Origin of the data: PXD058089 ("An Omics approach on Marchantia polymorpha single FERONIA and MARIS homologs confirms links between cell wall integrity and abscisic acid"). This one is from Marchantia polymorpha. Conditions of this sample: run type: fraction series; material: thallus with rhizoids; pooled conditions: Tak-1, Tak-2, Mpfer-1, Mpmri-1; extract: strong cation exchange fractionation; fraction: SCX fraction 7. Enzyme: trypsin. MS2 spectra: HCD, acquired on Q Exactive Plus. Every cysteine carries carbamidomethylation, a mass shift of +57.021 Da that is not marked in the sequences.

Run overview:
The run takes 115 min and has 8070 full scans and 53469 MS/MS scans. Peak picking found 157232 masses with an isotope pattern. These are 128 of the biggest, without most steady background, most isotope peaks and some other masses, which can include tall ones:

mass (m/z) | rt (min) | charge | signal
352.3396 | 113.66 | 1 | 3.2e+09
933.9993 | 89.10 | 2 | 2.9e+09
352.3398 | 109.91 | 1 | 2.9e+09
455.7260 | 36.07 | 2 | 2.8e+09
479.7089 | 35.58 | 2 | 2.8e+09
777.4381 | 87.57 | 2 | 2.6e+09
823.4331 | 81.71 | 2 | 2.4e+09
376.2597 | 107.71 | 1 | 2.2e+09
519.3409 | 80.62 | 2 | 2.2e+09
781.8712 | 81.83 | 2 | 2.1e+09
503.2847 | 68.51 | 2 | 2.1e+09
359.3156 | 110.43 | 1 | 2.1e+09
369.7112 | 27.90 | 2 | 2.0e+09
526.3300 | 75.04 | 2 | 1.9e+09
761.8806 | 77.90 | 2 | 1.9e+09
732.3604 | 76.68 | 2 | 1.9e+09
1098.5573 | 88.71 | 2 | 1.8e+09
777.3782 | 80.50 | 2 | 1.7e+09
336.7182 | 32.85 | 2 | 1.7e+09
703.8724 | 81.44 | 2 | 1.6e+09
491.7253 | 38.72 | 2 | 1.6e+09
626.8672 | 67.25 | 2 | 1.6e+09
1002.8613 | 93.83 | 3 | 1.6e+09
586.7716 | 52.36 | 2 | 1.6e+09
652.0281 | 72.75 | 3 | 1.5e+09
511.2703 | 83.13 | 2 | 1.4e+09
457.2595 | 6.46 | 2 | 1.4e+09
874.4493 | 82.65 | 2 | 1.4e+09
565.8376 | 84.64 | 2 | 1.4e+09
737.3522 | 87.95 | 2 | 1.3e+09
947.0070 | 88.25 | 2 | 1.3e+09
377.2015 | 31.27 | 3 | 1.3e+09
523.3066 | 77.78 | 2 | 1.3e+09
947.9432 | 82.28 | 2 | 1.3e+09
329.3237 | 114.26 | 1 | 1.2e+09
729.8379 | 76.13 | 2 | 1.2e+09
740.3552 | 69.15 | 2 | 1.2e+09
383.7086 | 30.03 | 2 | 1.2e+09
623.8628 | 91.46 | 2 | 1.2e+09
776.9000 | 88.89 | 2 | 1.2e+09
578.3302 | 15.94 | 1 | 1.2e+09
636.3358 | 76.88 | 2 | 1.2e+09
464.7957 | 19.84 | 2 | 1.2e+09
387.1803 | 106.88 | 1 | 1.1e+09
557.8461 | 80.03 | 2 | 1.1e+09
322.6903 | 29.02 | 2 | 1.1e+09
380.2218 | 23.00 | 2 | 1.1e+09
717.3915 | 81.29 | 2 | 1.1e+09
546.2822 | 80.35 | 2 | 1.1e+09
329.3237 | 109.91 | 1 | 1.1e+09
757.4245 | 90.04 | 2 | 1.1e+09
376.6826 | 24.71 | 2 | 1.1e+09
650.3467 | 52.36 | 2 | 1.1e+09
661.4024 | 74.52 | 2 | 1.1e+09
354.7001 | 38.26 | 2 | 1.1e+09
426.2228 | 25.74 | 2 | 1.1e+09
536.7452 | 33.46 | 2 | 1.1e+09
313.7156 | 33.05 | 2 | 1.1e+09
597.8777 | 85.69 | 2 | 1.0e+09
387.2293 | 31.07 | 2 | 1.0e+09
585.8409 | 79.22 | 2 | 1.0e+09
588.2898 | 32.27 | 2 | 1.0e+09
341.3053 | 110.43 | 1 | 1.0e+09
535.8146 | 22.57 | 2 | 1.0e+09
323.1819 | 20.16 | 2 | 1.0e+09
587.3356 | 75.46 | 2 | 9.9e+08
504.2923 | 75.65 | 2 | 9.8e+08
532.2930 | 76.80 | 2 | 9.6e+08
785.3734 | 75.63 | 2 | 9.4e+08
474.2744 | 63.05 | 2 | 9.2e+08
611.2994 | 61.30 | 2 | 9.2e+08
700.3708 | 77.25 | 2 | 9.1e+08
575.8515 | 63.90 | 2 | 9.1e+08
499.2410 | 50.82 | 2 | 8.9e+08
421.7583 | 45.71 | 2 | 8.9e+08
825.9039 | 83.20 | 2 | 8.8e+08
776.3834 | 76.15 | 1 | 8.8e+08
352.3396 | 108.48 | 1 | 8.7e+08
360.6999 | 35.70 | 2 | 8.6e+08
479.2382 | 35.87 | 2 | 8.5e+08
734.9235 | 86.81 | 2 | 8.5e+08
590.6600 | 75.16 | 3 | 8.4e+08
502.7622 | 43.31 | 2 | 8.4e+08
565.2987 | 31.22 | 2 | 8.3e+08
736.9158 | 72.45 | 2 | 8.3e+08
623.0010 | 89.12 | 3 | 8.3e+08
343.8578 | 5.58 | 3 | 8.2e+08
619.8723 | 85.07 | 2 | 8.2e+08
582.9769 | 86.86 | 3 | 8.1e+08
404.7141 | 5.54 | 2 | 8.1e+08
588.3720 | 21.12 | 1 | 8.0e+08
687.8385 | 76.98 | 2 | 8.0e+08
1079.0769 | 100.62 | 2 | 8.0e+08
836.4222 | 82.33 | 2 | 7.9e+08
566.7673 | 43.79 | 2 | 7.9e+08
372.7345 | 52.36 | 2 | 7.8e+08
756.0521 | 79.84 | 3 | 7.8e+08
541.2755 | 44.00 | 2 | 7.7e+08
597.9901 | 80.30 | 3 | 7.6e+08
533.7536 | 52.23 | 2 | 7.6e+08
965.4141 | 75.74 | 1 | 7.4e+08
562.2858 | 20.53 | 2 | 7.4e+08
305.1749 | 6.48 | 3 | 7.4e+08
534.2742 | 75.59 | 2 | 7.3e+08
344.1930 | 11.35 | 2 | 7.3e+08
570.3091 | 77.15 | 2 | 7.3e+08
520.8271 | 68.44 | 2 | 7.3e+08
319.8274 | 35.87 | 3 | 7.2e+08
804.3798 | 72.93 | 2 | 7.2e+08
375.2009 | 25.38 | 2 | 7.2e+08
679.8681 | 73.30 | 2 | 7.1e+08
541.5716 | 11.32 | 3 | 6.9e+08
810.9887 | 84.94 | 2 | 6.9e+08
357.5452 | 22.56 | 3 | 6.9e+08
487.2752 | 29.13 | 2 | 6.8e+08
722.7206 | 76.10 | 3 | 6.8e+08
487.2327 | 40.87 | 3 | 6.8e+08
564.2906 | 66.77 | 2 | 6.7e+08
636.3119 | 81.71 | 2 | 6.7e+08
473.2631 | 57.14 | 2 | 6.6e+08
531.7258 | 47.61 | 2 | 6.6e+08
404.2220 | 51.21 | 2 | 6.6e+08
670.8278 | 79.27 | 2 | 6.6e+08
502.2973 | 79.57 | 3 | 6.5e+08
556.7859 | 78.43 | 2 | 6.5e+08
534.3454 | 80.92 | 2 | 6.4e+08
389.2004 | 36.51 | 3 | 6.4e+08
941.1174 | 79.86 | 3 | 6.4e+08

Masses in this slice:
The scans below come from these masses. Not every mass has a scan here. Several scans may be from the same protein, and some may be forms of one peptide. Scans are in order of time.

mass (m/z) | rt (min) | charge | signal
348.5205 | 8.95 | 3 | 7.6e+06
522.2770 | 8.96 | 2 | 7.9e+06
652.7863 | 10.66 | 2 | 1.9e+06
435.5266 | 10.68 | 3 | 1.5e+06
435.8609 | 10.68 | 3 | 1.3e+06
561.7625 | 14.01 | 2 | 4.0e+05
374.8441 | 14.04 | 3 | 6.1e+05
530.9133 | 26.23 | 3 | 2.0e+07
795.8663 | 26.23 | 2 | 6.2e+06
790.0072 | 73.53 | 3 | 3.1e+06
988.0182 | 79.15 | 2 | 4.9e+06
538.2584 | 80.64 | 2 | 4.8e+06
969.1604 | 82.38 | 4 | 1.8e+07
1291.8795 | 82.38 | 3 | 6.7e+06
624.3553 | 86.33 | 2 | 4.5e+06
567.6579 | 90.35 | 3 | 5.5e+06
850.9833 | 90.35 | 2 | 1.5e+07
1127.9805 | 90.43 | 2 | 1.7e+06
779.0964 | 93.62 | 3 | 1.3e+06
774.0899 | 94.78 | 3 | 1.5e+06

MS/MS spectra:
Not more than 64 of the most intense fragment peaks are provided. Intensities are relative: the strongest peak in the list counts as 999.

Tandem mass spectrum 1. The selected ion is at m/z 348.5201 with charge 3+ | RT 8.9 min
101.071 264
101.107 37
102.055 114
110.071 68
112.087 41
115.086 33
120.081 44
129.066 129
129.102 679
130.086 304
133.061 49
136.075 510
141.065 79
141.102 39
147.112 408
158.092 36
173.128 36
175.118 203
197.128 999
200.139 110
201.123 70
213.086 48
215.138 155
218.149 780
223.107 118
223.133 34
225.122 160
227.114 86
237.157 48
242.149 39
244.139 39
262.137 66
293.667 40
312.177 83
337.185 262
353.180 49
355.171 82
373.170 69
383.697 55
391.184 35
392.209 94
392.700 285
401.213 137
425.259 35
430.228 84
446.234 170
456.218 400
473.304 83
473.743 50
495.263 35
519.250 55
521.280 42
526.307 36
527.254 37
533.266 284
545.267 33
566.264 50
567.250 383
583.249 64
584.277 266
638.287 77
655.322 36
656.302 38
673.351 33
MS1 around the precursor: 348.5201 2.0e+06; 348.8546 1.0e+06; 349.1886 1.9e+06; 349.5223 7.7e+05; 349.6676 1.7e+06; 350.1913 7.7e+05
Putative IDs: {"ELQSRPDAK": 0.99}
Protein: Arf-GAP domain-containing protein (AXG93_411s1150, A0A176VFM5)
Peak annotations: immonium Q 101.07, immonium K 101.11, a1 102.06, immonium R-17 112.09, y1-18 129.10, y1-17 130.09, y1 147.11, y2-18 200.14, y2-17 201.12, a2 215.14, y2 218.15, b2-18 225.12, y5(2+) 293.67, y6(2+) 337.19, b3-18 353.18, y7-18(2+) 392.21, y7-17(2+) 392.70, y7(2+) 401.21, y4 430.23, internal-SRPD 456.22

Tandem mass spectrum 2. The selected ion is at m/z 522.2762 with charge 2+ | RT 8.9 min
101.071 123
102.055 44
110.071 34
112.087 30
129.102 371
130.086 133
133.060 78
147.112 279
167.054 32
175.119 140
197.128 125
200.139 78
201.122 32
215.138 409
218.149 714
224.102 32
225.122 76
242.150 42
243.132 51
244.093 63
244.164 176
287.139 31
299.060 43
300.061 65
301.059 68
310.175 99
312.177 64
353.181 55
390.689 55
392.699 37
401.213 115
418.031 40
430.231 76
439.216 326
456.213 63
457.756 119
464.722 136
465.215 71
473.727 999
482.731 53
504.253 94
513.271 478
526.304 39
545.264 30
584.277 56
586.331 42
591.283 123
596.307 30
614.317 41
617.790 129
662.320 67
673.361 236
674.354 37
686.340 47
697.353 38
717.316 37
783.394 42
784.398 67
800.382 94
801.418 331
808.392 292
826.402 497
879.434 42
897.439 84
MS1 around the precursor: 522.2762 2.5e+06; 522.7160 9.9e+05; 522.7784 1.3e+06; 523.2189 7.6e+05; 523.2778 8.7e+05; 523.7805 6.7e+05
The same neutral mass as scan 1, at another charge and at about the same time. The peaks in common include scan 1's y1, y2, y4 and y7(2+).
Putative IDs: {"ELQSRPDAK": 0.99}
Protein: Arf-GAP domain-containing protein (AXG93_411s1150, A0A176VFM5)
Peak annotations: immonium Q 101.07, a1 102.06, immonium R-17 112.09, y1-18 129.10, y1-17 130.09, y1 147.11, y2-18 200.14, y2-17 201.12, a2 215.14, y2 218.15, b2-18 225.12, internal-LQ 242.15, b2 243.13, b3-18 353.18, y7-17(2+) 392.70, y7(2+) 401.21, y4 430.23, y8(2+) 457.76, parent-18(2+) 513.27, y5 586.33, b5-18 596.31, y6 673.36, y7-17 784.40, y7 801.42, b7-18 808.39, b7 826.40, b8-18 879.43, b8 897.44

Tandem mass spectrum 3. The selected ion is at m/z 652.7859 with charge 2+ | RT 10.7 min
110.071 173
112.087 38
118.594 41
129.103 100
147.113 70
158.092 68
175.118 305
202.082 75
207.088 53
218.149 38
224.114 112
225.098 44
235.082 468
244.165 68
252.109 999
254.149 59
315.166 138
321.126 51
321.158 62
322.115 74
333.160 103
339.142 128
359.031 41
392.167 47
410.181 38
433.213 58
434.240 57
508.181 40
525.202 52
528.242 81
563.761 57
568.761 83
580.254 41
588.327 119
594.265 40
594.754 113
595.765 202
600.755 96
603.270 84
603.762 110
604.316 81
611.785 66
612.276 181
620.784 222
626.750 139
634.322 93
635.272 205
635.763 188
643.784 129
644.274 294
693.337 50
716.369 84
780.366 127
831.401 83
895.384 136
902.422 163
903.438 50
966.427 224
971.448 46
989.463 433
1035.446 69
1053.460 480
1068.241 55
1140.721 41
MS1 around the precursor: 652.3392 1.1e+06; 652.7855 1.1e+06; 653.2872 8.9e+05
Putative IDs: {"NHSADSLM[Oxidation]SGGGR": 0.99}
Protein: Arf-GAP domain-containing protein (AXG93_411s1150, A0A176VFM5)
Peak annotations: immonium H 110.07, immonium R-17 112.09, y1-17 158.09, y1 175.12, internal-SGG 202.08, internal-HS-18 207.09, a2 224.11, internal-HS 225.10, b2-17 235.08, b2 252.11, b3-18 321.13, b3-17 322.12, b3 339.14, b4-18 392.17, b4 410.18, y5 433.21, b5-17 508.18, b5 525.20, y12-64(2+) 563.76, y6 580.25, y12(2+) 595.77, parent-64(2+) 620.78, parent-18(2+) 643.78, parent-17(2+) 644.27, y7 693.34, y8-64 716.37, y8 780.37, y9 895.38, y10 966.43, y11-64 989.46, y11-18 1035.45, y11 1053.46

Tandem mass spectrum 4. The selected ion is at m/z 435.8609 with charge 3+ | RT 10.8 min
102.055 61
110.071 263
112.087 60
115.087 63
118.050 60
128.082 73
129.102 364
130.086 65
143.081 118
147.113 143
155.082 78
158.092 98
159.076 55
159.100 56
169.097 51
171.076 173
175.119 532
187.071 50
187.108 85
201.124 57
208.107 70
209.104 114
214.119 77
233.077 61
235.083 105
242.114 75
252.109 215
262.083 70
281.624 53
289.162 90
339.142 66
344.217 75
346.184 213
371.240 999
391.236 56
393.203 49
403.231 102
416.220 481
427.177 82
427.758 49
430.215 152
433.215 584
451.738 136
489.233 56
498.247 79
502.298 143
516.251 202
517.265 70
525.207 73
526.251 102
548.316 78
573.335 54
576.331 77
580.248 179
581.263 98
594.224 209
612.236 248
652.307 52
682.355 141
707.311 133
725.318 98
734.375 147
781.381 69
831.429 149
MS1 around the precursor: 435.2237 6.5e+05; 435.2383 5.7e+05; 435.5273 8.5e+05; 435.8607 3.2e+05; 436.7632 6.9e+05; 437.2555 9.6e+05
Putative IDs: {"NHSADSLM[Oxidation]SGGGR at M+1": 0.99}
Protein: Arf-GAP domain-containing protein (AXG93_411s1150, A0A176VFM5)
Peak annotations: immonium H 110.07, immonium R-17 112.09, y1-17 158.09, y1 175.12, y5-18(2+) 208.11, b2-17 235.08, b2 252.11, y6-18(2+) 281.62, y3 289.16, b3 339.14, y4 346.18, y5 433.22, y6-64 516.25, b5 525.21, y6 580.25, b6-18 594.22, b6 612.24, b7-18 707.31, b7 725.32

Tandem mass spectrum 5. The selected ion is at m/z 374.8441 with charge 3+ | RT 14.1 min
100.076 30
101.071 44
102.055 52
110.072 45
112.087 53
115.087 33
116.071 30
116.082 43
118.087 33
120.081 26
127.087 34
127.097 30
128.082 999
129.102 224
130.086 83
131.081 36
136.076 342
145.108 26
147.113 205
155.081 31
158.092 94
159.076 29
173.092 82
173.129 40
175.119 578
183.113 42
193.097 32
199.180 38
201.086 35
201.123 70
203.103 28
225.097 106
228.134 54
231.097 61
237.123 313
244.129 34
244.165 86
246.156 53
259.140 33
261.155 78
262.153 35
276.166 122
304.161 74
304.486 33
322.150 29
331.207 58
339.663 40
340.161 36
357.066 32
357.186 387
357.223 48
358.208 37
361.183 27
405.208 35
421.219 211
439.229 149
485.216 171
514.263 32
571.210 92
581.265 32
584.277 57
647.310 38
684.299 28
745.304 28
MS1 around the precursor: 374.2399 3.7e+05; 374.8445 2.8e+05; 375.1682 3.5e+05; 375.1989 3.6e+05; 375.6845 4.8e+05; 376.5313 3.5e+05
Putative IDs: {"SHSSGDIYTR": 0.98}
Protein: Arf-GAP domain-containing protein (AXG93_411s1150, A0A176VFM5)
Peak annotations: immonium H 110.07, immonium R-17 112.09, immonium Y 136.08, y1-17 158.09, y1 175.12, b2 225.10, y2-17 259.14, y2 276.17, y3-18 421.22, y3 439.23, b6 571.21, b7 684.30

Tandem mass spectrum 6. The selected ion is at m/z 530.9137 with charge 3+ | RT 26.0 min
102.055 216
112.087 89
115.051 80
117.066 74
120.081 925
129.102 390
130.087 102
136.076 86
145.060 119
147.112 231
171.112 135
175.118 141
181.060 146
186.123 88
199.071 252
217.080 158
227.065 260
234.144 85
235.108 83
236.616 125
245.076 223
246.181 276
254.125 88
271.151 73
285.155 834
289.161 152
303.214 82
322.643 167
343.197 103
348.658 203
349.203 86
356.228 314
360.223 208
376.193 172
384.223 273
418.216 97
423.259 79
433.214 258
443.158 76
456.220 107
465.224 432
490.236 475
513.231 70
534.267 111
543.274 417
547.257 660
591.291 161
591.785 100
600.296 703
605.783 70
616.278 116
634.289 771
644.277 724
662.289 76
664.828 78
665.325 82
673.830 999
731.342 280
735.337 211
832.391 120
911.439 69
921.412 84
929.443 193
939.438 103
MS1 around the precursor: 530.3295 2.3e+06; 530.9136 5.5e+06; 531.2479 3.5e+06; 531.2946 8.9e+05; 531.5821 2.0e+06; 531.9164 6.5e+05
Putative IDs: {"EDFNRPPTSGGGSGGR": 0.99}
Protein: Arf-GAP domain-containing protein (AXG93_411s1150, A0A176VFM5)
Peak annotations: a1 102.06, immonium R-17 112.09, internal-GG 115.05, internal-SG-28 117.07, immonium F 120.08, internal-SG 145.06, y1 175.12, a2 217.08, b2-18 227.07, y6-18(2+) 236.62, b2 245.08, y3-18 271.15, y3 289.16, b5-18(2+) 322.64, y4 376.19, internal-FNR 418.22, y5 433.21, y11-18(2+) 456.22, y11(2+) 465.22, y6 490.24, y12-18(2+) 534.27, y12(2+) 543.27, y7 547.26, y13-18(2+) 591.29, y13-17(2+) 591.79, y13(2+) 600.30, y8-18 616.28, y8 634.29, b5-18 644.28, b5 662.29, y14-18(2+) 664.83, y14-18(2+) 13C 665.33, y14(2+) 673.83, y15(2+) 731.34, y9 735.34, y10 832.39, y11-18 911.44, y11 929.44, b8-18 939.44

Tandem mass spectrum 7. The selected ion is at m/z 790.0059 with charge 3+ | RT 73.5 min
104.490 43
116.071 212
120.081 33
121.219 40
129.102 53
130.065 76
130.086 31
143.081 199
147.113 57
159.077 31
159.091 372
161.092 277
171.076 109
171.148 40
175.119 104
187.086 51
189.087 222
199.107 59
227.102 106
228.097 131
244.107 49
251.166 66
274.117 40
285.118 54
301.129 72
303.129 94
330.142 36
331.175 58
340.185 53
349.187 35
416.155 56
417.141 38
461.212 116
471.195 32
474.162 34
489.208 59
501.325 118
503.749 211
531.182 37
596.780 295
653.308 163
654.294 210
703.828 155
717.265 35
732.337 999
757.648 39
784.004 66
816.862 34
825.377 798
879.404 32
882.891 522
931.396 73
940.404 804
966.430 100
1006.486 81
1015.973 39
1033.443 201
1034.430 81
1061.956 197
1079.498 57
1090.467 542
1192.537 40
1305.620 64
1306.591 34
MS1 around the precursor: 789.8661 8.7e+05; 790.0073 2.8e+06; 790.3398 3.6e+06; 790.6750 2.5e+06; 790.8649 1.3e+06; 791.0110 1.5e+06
Putative IDs: {"STGGWDDWGVDADSESSDAVRR": 0.99}
Protein: Arf-GAP domain-containing protein (AXG93_411s1150, A0A176VFM5)
Peak annotations: internal-TG 159.08, immonium W 159.09, a2 161.09, b2-18 171.08, y1 175.12, b2 189.09, b3-18 228.10, internal-GW 244.11, y4(2+) 251.17, b4-18 285.12, internal-GGW 301.13, b4 303.13, internal-GGWD 416.16, internal-WDD 417.14, a5 461.21, b5-18 471.20, internal-GWDD 474.16, b5 489.21, y4 501.33, y9(2+) 503.75, y11(2+) 596.78, y12(2+) 654.29, y13(2+) 703.83, y14(2+) 732.34, parent-18(3+) 784.00, y15-17(2+) 816.86, y15(2+) 825.38, y16(2+) 882.89, y17-18(2+) 931.40, y17(2+) 940.40, y9 1006.49, y18(2+) 1033.44, y19(2+) 1061.96, y20(2+) 1090.47

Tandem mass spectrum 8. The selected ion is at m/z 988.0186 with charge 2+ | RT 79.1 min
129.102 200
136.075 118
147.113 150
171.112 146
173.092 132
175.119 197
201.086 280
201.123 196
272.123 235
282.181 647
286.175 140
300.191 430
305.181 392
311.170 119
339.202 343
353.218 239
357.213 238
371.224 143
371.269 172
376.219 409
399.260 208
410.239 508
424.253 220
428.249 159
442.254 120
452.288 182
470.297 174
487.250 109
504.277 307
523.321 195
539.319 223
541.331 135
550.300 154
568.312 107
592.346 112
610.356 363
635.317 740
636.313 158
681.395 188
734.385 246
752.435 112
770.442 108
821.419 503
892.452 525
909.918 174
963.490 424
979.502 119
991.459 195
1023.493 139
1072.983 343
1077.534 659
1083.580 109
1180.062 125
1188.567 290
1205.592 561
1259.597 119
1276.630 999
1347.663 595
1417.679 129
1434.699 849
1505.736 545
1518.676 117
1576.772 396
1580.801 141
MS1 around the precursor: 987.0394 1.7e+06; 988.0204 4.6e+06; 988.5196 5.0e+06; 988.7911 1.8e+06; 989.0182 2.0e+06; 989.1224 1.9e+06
Putative IDs: {"LSVVAASAAQNAASVMQAGTK": 0.99}
Protein: Arf-GAP domain-containing protein (AXG93_411s1150, A0A176VFM5)
Peak annotations: y1-18 129.10, y1 147.11, internal-VA 171.11, b2 201.12, b3-18 282.18, internal-SVV 286.18, b3 300.19, y3 305.18, internal-SVVA 357.21, y4 376.22, b4 399.26, b5-18 452.29, b5 470.30, y5-17 487.25, y5 504.28, b6-18 523.32, b6 541.33, b7-18 610.36, y6 635.32, b8-18 681.40, y7 734.39, b9-18 752.44, b9 770.44, y8 821.42, y9 892.45, y10 963.49, parent-17(2+) 979.50, y11 1077.53, b12 1083.58, y12-17 1188.57, y12 1205.59, y13-17 1259.60, y13 1276.63, y14 1347.66, y15-17 1417.68, y15 1434.70, y16 1505.74, y17 1576.77

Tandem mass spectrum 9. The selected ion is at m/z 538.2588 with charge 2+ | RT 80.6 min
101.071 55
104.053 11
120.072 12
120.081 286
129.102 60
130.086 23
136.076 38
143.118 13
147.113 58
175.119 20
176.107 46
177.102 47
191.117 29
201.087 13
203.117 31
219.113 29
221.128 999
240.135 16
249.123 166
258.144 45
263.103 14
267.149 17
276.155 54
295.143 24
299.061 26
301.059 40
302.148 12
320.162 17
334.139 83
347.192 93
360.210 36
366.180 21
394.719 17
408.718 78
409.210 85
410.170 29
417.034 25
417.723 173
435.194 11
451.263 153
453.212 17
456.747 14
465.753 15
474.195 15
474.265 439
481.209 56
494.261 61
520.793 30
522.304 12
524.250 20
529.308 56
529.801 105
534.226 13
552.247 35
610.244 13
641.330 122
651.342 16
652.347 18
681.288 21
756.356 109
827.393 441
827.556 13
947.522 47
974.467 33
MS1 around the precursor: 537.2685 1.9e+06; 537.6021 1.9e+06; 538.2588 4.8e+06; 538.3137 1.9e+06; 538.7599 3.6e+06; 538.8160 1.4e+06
Putative IDs: {"TFADFFAEK": 0.99}
Protein: GDSL esterase/lipase (AXG93_3902s1080, A0A176WCY0)
Peak annotations: immonium F 120.08, y1-18 129.10, y1-17 130.09, y1 147.11, internal-FA-28 191.12, internal-AE 201.09, internal-FA 219.11, a2 221.13, b2 249.12, y2-18 258.14, internal-DF 263.10, internal-FF-28 267.15, y2 276.16, internal-FF 295.14, b3-18 302.15, b3 320.16, internal-FAD 334.14, y3 347.19, internal-FFA 366.18, internal-DFF 410.17, internal-FADF 481.21, y4 494.26, y5 641.33, y6 756.36, y7 827.39, y8 974.47

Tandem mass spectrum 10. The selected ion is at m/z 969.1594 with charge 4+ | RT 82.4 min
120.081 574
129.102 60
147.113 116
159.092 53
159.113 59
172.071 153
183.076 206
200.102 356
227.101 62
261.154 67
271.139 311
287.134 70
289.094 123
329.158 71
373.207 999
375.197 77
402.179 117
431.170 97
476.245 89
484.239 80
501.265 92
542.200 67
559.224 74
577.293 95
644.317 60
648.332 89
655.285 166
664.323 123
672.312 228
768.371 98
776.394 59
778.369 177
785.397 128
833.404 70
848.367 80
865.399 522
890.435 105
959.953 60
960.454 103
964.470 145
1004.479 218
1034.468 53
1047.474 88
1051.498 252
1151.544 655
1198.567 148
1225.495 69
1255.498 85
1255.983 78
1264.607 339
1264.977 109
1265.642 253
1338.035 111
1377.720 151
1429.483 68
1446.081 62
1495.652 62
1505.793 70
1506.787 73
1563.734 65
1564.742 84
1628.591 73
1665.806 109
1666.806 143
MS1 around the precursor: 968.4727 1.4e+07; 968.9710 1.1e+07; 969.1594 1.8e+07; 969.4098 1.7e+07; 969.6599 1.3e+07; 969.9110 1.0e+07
Putative IDs: {"AQSGGDNWSGWDDHDPKDDVDETFFSVSNSTTNNK at M+1": 0.85, "none of these": 0.15}
Protein: Arf-GAP domain-containing protein (AXG93_411s1150, A0A176VFM5)
Peak annotations: immonium F 120.08, y1-18 129.10, y1 147.11, immonium W 159.09, b2-17 183.08, b2 200.10, y2 261.15, b3 287.13, y3 375.20, y4 476.25, y5 577.29, y6 664.32, y7 778.37, y8-17 848.37, y8 865.40, y9 964.47, y10-17 1034.47, y10 1051.50, y11 1198.57, b23-18(2+) 1255.50, b23-17(2+) 1255.98, b24(2+) 1338.04, b26-18(2+) 1446.08, b15 1628.59

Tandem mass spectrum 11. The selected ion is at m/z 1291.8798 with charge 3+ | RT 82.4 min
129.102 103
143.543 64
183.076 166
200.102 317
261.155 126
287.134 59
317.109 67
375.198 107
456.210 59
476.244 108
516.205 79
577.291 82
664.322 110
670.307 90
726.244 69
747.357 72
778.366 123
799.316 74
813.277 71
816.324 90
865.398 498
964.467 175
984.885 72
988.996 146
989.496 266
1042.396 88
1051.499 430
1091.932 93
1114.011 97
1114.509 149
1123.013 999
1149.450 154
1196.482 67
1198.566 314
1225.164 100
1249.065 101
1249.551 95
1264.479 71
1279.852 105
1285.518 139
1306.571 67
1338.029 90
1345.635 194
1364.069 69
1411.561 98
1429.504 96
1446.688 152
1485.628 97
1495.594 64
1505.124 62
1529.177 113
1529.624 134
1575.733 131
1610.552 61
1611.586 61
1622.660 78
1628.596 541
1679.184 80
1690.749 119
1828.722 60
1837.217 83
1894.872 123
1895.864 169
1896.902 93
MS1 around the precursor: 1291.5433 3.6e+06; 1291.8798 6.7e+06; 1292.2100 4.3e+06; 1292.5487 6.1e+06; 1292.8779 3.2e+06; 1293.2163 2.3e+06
Putative IDs: {"AQSGGDNWSGWDDHDPKDDVDETFFSVSNSTTNNK at M+1": 0.99}
Protein: Arf-GAP domain-containing protein (AXG93_411s1150, A0A176VFM5)
Peak annotations: y1-18 129.10, b2-17 183.08, b2 200.10, y2 261.16, b3 287.13, internal-SGGD 317.11, y3 375.20, internal-DPKD 456.21, y4 476.24, b6 516.21, y5 577.29, y6 664.32, internal-PKDDVD 670.31, y7 778.37, b8 816.32, y8 865.40, y9 964.47, b18(2+) 984.89, b19(2+) 1042.40, y10 1051.50, b20(2+) 1091.93, y20-18(2+) 1114.01, y20-17(2+) 1114.51, y20(2+) 1123.01, b21(2+) 1149.45, y11 1198.57, y22(2+) 1249.07, y23(2+) 1306.57, b24(2+) 1338.03, y12 1345.64, b25(2+) 1411.56, y13 1446.69, y26(2+) 1485.63, b27-18(2+) 1495.59, y14 1575.73, b15 1628.60, y15 1690.75

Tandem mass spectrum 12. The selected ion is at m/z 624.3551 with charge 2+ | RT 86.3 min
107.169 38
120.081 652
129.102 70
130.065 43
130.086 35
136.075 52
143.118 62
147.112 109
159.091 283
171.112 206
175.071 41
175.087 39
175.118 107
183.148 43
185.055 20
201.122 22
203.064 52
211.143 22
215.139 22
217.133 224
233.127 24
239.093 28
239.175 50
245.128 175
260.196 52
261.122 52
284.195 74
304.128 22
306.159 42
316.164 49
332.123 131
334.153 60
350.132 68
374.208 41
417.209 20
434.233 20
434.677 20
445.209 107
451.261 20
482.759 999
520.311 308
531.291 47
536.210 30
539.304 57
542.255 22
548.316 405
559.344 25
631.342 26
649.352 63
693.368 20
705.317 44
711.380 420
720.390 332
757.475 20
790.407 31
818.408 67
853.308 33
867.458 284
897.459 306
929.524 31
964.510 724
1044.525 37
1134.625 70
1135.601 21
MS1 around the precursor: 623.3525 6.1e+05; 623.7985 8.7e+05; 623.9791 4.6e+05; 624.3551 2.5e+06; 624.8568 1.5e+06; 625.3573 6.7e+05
Putative IDs: {"IGLPFAEPYLK": 0.99}
Protein: GDSL esterase/lipase (AXG93_3902s1080, A0A176WCY0)
Peak annotations: immonium F 120.08, y1-18 129.10, y1-17 130.09, immonium Y 136.08, a2 143.12, y1 147.11, b2 171.11, internal-LP-28 183.15, internal-LP 211.14, internal-PF-28 217.13, internal-PY-28 233.13, internal-PF 245.13, y2 260.20, internal-PY 261.12, b3 284.20, internal-PFA 316.16, internal-PYL 374.21, y7(2+) 434.23, internal-PFAE 445.21, y8(2+) 482.76, y4 520.31, y9(2+) 539.30, internal-PFAEP 542.26, y5-18 631.34, y5 649.35, internal-PFAEPY 705.32, y6 720.39, y7 867.46, y8 964.51, y10 1134.63
Looks chimeric with: DSFWYPYIR [z=2] - y1 175.12, b2 203.06, b3 350.13, b4 536.21, y4 548.32, y5 711.38, y6 897.46, y7 1044.53

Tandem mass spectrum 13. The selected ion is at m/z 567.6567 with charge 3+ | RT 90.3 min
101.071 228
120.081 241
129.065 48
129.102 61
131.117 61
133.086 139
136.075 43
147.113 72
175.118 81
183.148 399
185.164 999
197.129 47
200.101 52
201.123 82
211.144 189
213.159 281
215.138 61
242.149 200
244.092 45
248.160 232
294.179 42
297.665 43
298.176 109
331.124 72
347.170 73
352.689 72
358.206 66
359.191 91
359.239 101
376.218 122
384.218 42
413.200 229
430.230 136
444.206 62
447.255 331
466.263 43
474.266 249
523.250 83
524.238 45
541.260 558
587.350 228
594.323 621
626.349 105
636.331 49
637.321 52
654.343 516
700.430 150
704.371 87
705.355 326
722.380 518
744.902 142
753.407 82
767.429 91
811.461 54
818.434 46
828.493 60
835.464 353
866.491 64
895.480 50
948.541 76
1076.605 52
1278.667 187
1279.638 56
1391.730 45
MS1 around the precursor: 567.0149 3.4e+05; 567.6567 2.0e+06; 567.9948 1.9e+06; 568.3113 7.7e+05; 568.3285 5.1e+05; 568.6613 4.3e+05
Putative IDs: {"VIPLSDQILQFAQTK": 0.99}
Protein: GDSL esterase/lipase (AXG93_3902s1080, A0A176WCY0)
Peak annotations: immonium Q 101.07, immonium F 120.08, y1-18 129.10, y1 147.11, internal-IP-28 183.15, a2 185.16, internal-AQ 200.10, internal-LS 201.12, internal-IP 211.14, b2 213.16, internal-QI 242.15, internal-DQ 244.09, y2 248.16, y5(2+) 297.67, internal-PLS 298.18, internal-SDQ 331.12, internal-QFA 347.17, y6-18(2+) 352.69, y3-18 358.21, y3-17 359.19, y3 376.22, internal-PLSD 413.20, y4-17 430.23, internal-LSDQ 444.21, y4 447.26, y8-17(2+) 466.26, internal-PLSDQ 541.26, y5 594.32, internal-PLSDQI 654.34, y6-18 704.37, y6-17 705.36, y6 722.38, y13(2+) 744.90, b7 753.41, y7-17 818.43, y7 835.46, b8 866.49, y8 948.54, y9 1076.61, y11 1278.67

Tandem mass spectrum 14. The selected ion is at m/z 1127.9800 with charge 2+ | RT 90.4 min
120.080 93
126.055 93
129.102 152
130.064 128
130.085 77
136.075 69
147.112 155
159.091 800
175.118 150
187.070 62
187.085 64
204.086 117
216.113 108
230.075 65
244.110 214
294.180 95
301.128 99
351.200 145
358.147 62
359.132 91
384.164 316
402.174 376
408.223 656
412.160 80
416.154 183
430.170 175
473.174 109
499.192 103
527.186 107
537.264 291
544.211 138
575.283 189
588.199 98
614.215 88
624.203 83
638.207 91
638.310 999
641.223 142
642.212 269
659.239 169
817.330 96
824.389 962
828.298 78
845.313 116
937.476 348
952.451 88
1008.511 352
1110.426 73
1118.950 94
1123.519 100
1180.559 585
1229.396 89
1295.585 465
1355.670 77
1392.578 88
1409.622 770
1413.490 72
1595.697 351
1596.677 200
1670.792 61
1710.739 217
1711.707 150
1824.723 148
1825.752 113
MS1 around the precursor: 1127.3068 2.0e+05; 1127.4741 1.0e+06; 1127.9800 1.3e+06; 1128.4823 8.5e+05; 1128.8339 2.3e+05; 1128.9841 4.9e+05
Putative IDs: {"ADGWNDWNDGDALWTEGGFK at M+1": 0.99}
Protein: Arf-GAP domain-containing protein (AXG93_411s1150, A0A176VFM5)
Peak annotations: immonium F 120.08, y1-18 129.10, y1-17 130.09, y1 147.11, immonium W 159.09, b2 187.07, internal-ND 230.08, y2 294.18, internal-WN 301.13, y3 351.20, internal-GWN 358.15, internal-DGW 359.13, a4 402.17, y4 408.22, b4-18 412.16, internal-WND 416.15, b4 430.17, internal-DGWN 473.17, b5-17 527.19, y5 537.26, b5 544.21, y6 638.31, b6-18 641.22, b6-17 642.21, b6 659.24, y7 824.39, b7-17 828.30, b7 845.31, y8 937.48, y9 1008.51, parent-17(2+) 1118.95, y11 1180.56, b11-17 1229.40, y12 1295.59, y13 1409.62, y14 1595.70, y15 1710.74

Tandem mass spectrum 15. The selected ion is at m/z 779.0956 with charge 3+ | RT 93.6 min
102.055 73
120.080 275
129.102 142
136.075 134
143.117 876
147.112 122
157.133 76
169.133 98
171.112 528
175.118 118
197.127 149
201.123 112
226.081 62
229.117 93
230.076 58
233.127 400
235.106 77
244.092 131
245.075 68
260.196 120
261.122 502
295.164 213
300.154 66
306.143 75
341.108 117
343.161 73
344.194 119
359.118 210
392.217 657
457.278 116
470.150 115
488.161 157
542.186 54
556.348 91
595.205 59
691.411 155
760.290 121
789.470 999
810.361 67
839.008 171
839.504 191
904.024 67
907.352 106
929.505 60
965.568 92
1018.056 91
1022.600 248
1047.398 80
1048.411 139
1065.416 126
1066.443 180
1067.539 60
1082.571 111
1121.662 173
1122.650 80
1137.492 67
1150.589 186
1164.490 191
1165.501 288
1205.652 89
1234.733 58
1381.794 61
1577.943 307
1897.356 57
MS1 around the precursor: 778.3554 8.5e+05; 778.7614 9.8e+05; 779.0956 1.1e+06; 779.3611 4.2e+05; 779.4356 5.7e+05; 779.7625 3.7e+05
Putative IDs: {"AVEDNEVPVFLVGHDLGGIIIK at M+1": 0.99}
Protein: DUF676 domain-containing protein (Mp_4g08030, A0AAF6B7M4)
Peak annotations: immonium E 102.06, immonium F 120.08, y1-18 129.10, a2 143.12, y1 147.11, internal-VP-28 169.13, b2 171.11, internal-VP 197.13, internal-VE-28 201.12, internal-NE-18 226.08, internal-VE 229.12, internal-DN 230.08, internal-NE 244.09, internal-ED 245.08, y2 260.20, b3 300.15, internal-EDN-18 341.11, internal-NEV 343.16, internal-PVF 344.19, internal-EDN 359.12, internal-PVFL 457.28, internal-EDNE 488.16, internal-PVFLV 556.35, y13(2+) 691.41, y15(2+) 789.47, y16(2+) 839.01, y16(2+) 13C 839.50, y9 965.57, y19(2+) 1018.06, y10 1022.60, y20(2+) 1082.57, y11 1121.66, y12 1234.73, y13 1381.79, y15 1577.94

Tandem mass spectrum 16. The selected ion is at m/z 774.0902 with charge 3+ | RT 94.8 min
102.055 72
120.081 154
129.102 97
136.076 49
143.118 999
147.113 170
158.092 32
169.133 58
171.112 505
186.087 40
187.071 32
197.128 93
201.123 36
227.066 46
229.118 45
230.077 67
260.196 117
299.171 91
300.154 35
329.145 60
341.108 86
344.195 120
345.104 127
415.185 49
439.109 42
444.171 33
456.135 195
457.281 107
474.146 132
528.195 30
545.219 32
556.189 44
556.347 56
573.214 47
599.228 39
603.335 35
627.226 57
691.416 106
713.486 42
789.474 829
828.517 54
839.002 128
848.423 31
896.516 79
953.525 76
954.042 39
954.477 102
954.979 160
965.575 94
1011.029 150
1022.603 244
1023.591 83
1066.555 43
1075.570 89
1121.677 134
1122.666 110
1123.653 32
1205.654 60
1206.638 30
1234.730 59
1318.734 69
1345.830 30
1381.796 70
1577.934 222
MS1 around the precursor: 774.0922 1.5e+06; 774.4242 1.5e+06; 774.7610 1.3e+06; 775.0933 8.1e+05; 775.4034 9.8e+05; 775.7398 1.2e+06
Putative IDs: {"AVEDNDVPVFLVGHDLGGLIIK": 0.99}
Protein: a variant or close relative of DUF676 domain-containing protein (Mp_4g08030, A0AAF6B7M4)
Peak annotations: immonium E 102.06, immonium F 120.08, y1-18 129.10, a2 143.12, y1 147.11, internal-VP-28 169.13, b2 171.11, internal-VP 197.13, internal-VE-28 201.12, internal-VE 229.12, internal-DN 230.08, y2 260.20, b3 300.15, internal-NDV 329.15, internal-PVF 344.20, internal-DND 345.10, b4 415.19, internal-DNDV 444.17, internal-PVFL 457.28, internal-EDND 474.15, internal-PVFLV 556.35, b6-17 627.23, y13(2+) 691.42, y7 713.49, y15(2+) 789.47, y8 828.52, y16(2+) 839.00, y17(2+) 896.52, y18(2+) 953.53, y9 965.58, y10 1022.60, y20-18(2+) 1066.56, y20(2+) 1075.57, y11 1121.68, y12 1234.73, y13 1381.80, y15 1577.93

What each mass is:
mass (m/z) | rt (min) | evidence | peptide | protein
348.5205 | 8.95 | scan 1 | ELQSRPDAK | Arf-GAP domain-containing protein (A0A176VFM5)
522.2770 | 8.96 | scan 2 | ELQSRPDAK | Arf-GAP domain-containing protein (A0A176VFM5)
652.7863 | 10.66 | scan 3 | NHSADSLM[Oxidation]SGGGR | Arf-GAP domain-containing protein (A0A176VFM5)
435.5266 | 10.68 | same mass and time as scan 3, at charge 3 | NHSADSLM[Oxidation]SGGGR | Arf-GAP domain-containing protein (A0A176VFM5)
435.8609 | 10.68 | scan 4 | NHSADSLM[Oxidation]SGGGR at M+1 | Arf-GAP domain-containing protein (A0A176VFM5)
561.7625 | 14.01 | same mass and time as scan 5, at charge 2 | SHSSGDIYTR | Arf-GAP domain-containing protein (A0A176VFM5)
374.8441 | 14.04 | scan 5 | SHSSGDIYTR | Arf-GAP domain-containing protein (A0A176VFM5)
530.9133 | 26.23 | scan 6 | EDFNRPPTSGGGSGGR | Arf-GAP domain-containing protein (A0A176VFM5)
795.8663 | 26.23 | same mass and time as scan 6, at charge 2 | EDFNRPPTSGGGSGGR | Arf-GAP domain-containing protein (A0A176VFM5)
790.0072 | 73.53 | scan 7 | STGGWDDWGVDADSESSDAVRR | Arf-GAP domain-containing protein (A0A176VFM5)
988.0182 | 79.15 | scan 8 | LSVVAASAAQNAASVMQAGTK | Arf-GAP domain-containing protein (A0A176VFM5)
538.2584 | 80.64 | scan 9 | TFADFFAEK | GDSL esterase/lipase (A0A176WCY0)
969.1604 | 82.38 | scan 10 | AQSGGDNWSGWDDHDPKDDVDETFFSVSNSTTNNK at M+1 | Arf-GAP domain-containing protein (A0A176VFM5)
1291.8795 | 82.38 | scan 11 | AQSGGDNWSGWDDHDPKDDVDETFFSVSNSTTNNK at M+1 | Arf-GAP domain-containing protein (A0A176VFM5)
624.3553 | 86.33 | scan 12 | IGLPFAEPYLK | GDSL esterase/lipase (A0A176WCY0)
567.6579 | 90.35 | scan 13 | VIPLSDQILQFAQTK | GDSL esterase/lipase (A0A176WCY0)
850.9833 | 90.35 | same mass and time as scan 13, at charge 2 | VIPLSDQILQFAQTK | GDSL esterase/lipase (A0A176WCY0)
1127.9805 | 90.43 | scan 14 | ADGWNDWNDGDALWTEGGFK at M+1 | Arf-GAP domain-containing protein (A0A176VFM5)
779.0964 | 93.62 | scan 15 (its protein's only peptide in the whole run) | AVEDNEVPVFLVGHDLGGIIIK at M+1 | DUF676 domain-containing protein (A0AAF6B7M4) (rests on one peptide)
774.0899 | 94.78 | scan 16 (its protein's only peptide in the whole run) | AVEDNDVPVFLVGHDLGGLIIK | a variant or close relative of DUF676 domain-containing protein (A0AAF6B7M4) (rests on one peptide)

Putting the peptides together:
- Scans 1, 2, 3, 4, 5, 6, 7, 8, 10, 11 and 14: 8 peptides of Arf-GAP domain-containing protein (AXG93_411s1150, A0A176VFM5). These scans cover residues 12-20, 131-146, 166-200, 205-214, 288-308, 464-498 and 503-522 of its 522 residues.
- Scans 9, 12 and 13: 3 peptides of GDSL esterase/lipase (AXG93_3902s1080, A0A176WCY0). These scans cover residues 116-135 and 165-179 of its 405 residues.
- Scans 15 and 16: 2 peptides of DUF676 domain-containing protein (Mp_4g08030, A0AAF6B7M4) or of its close relatives.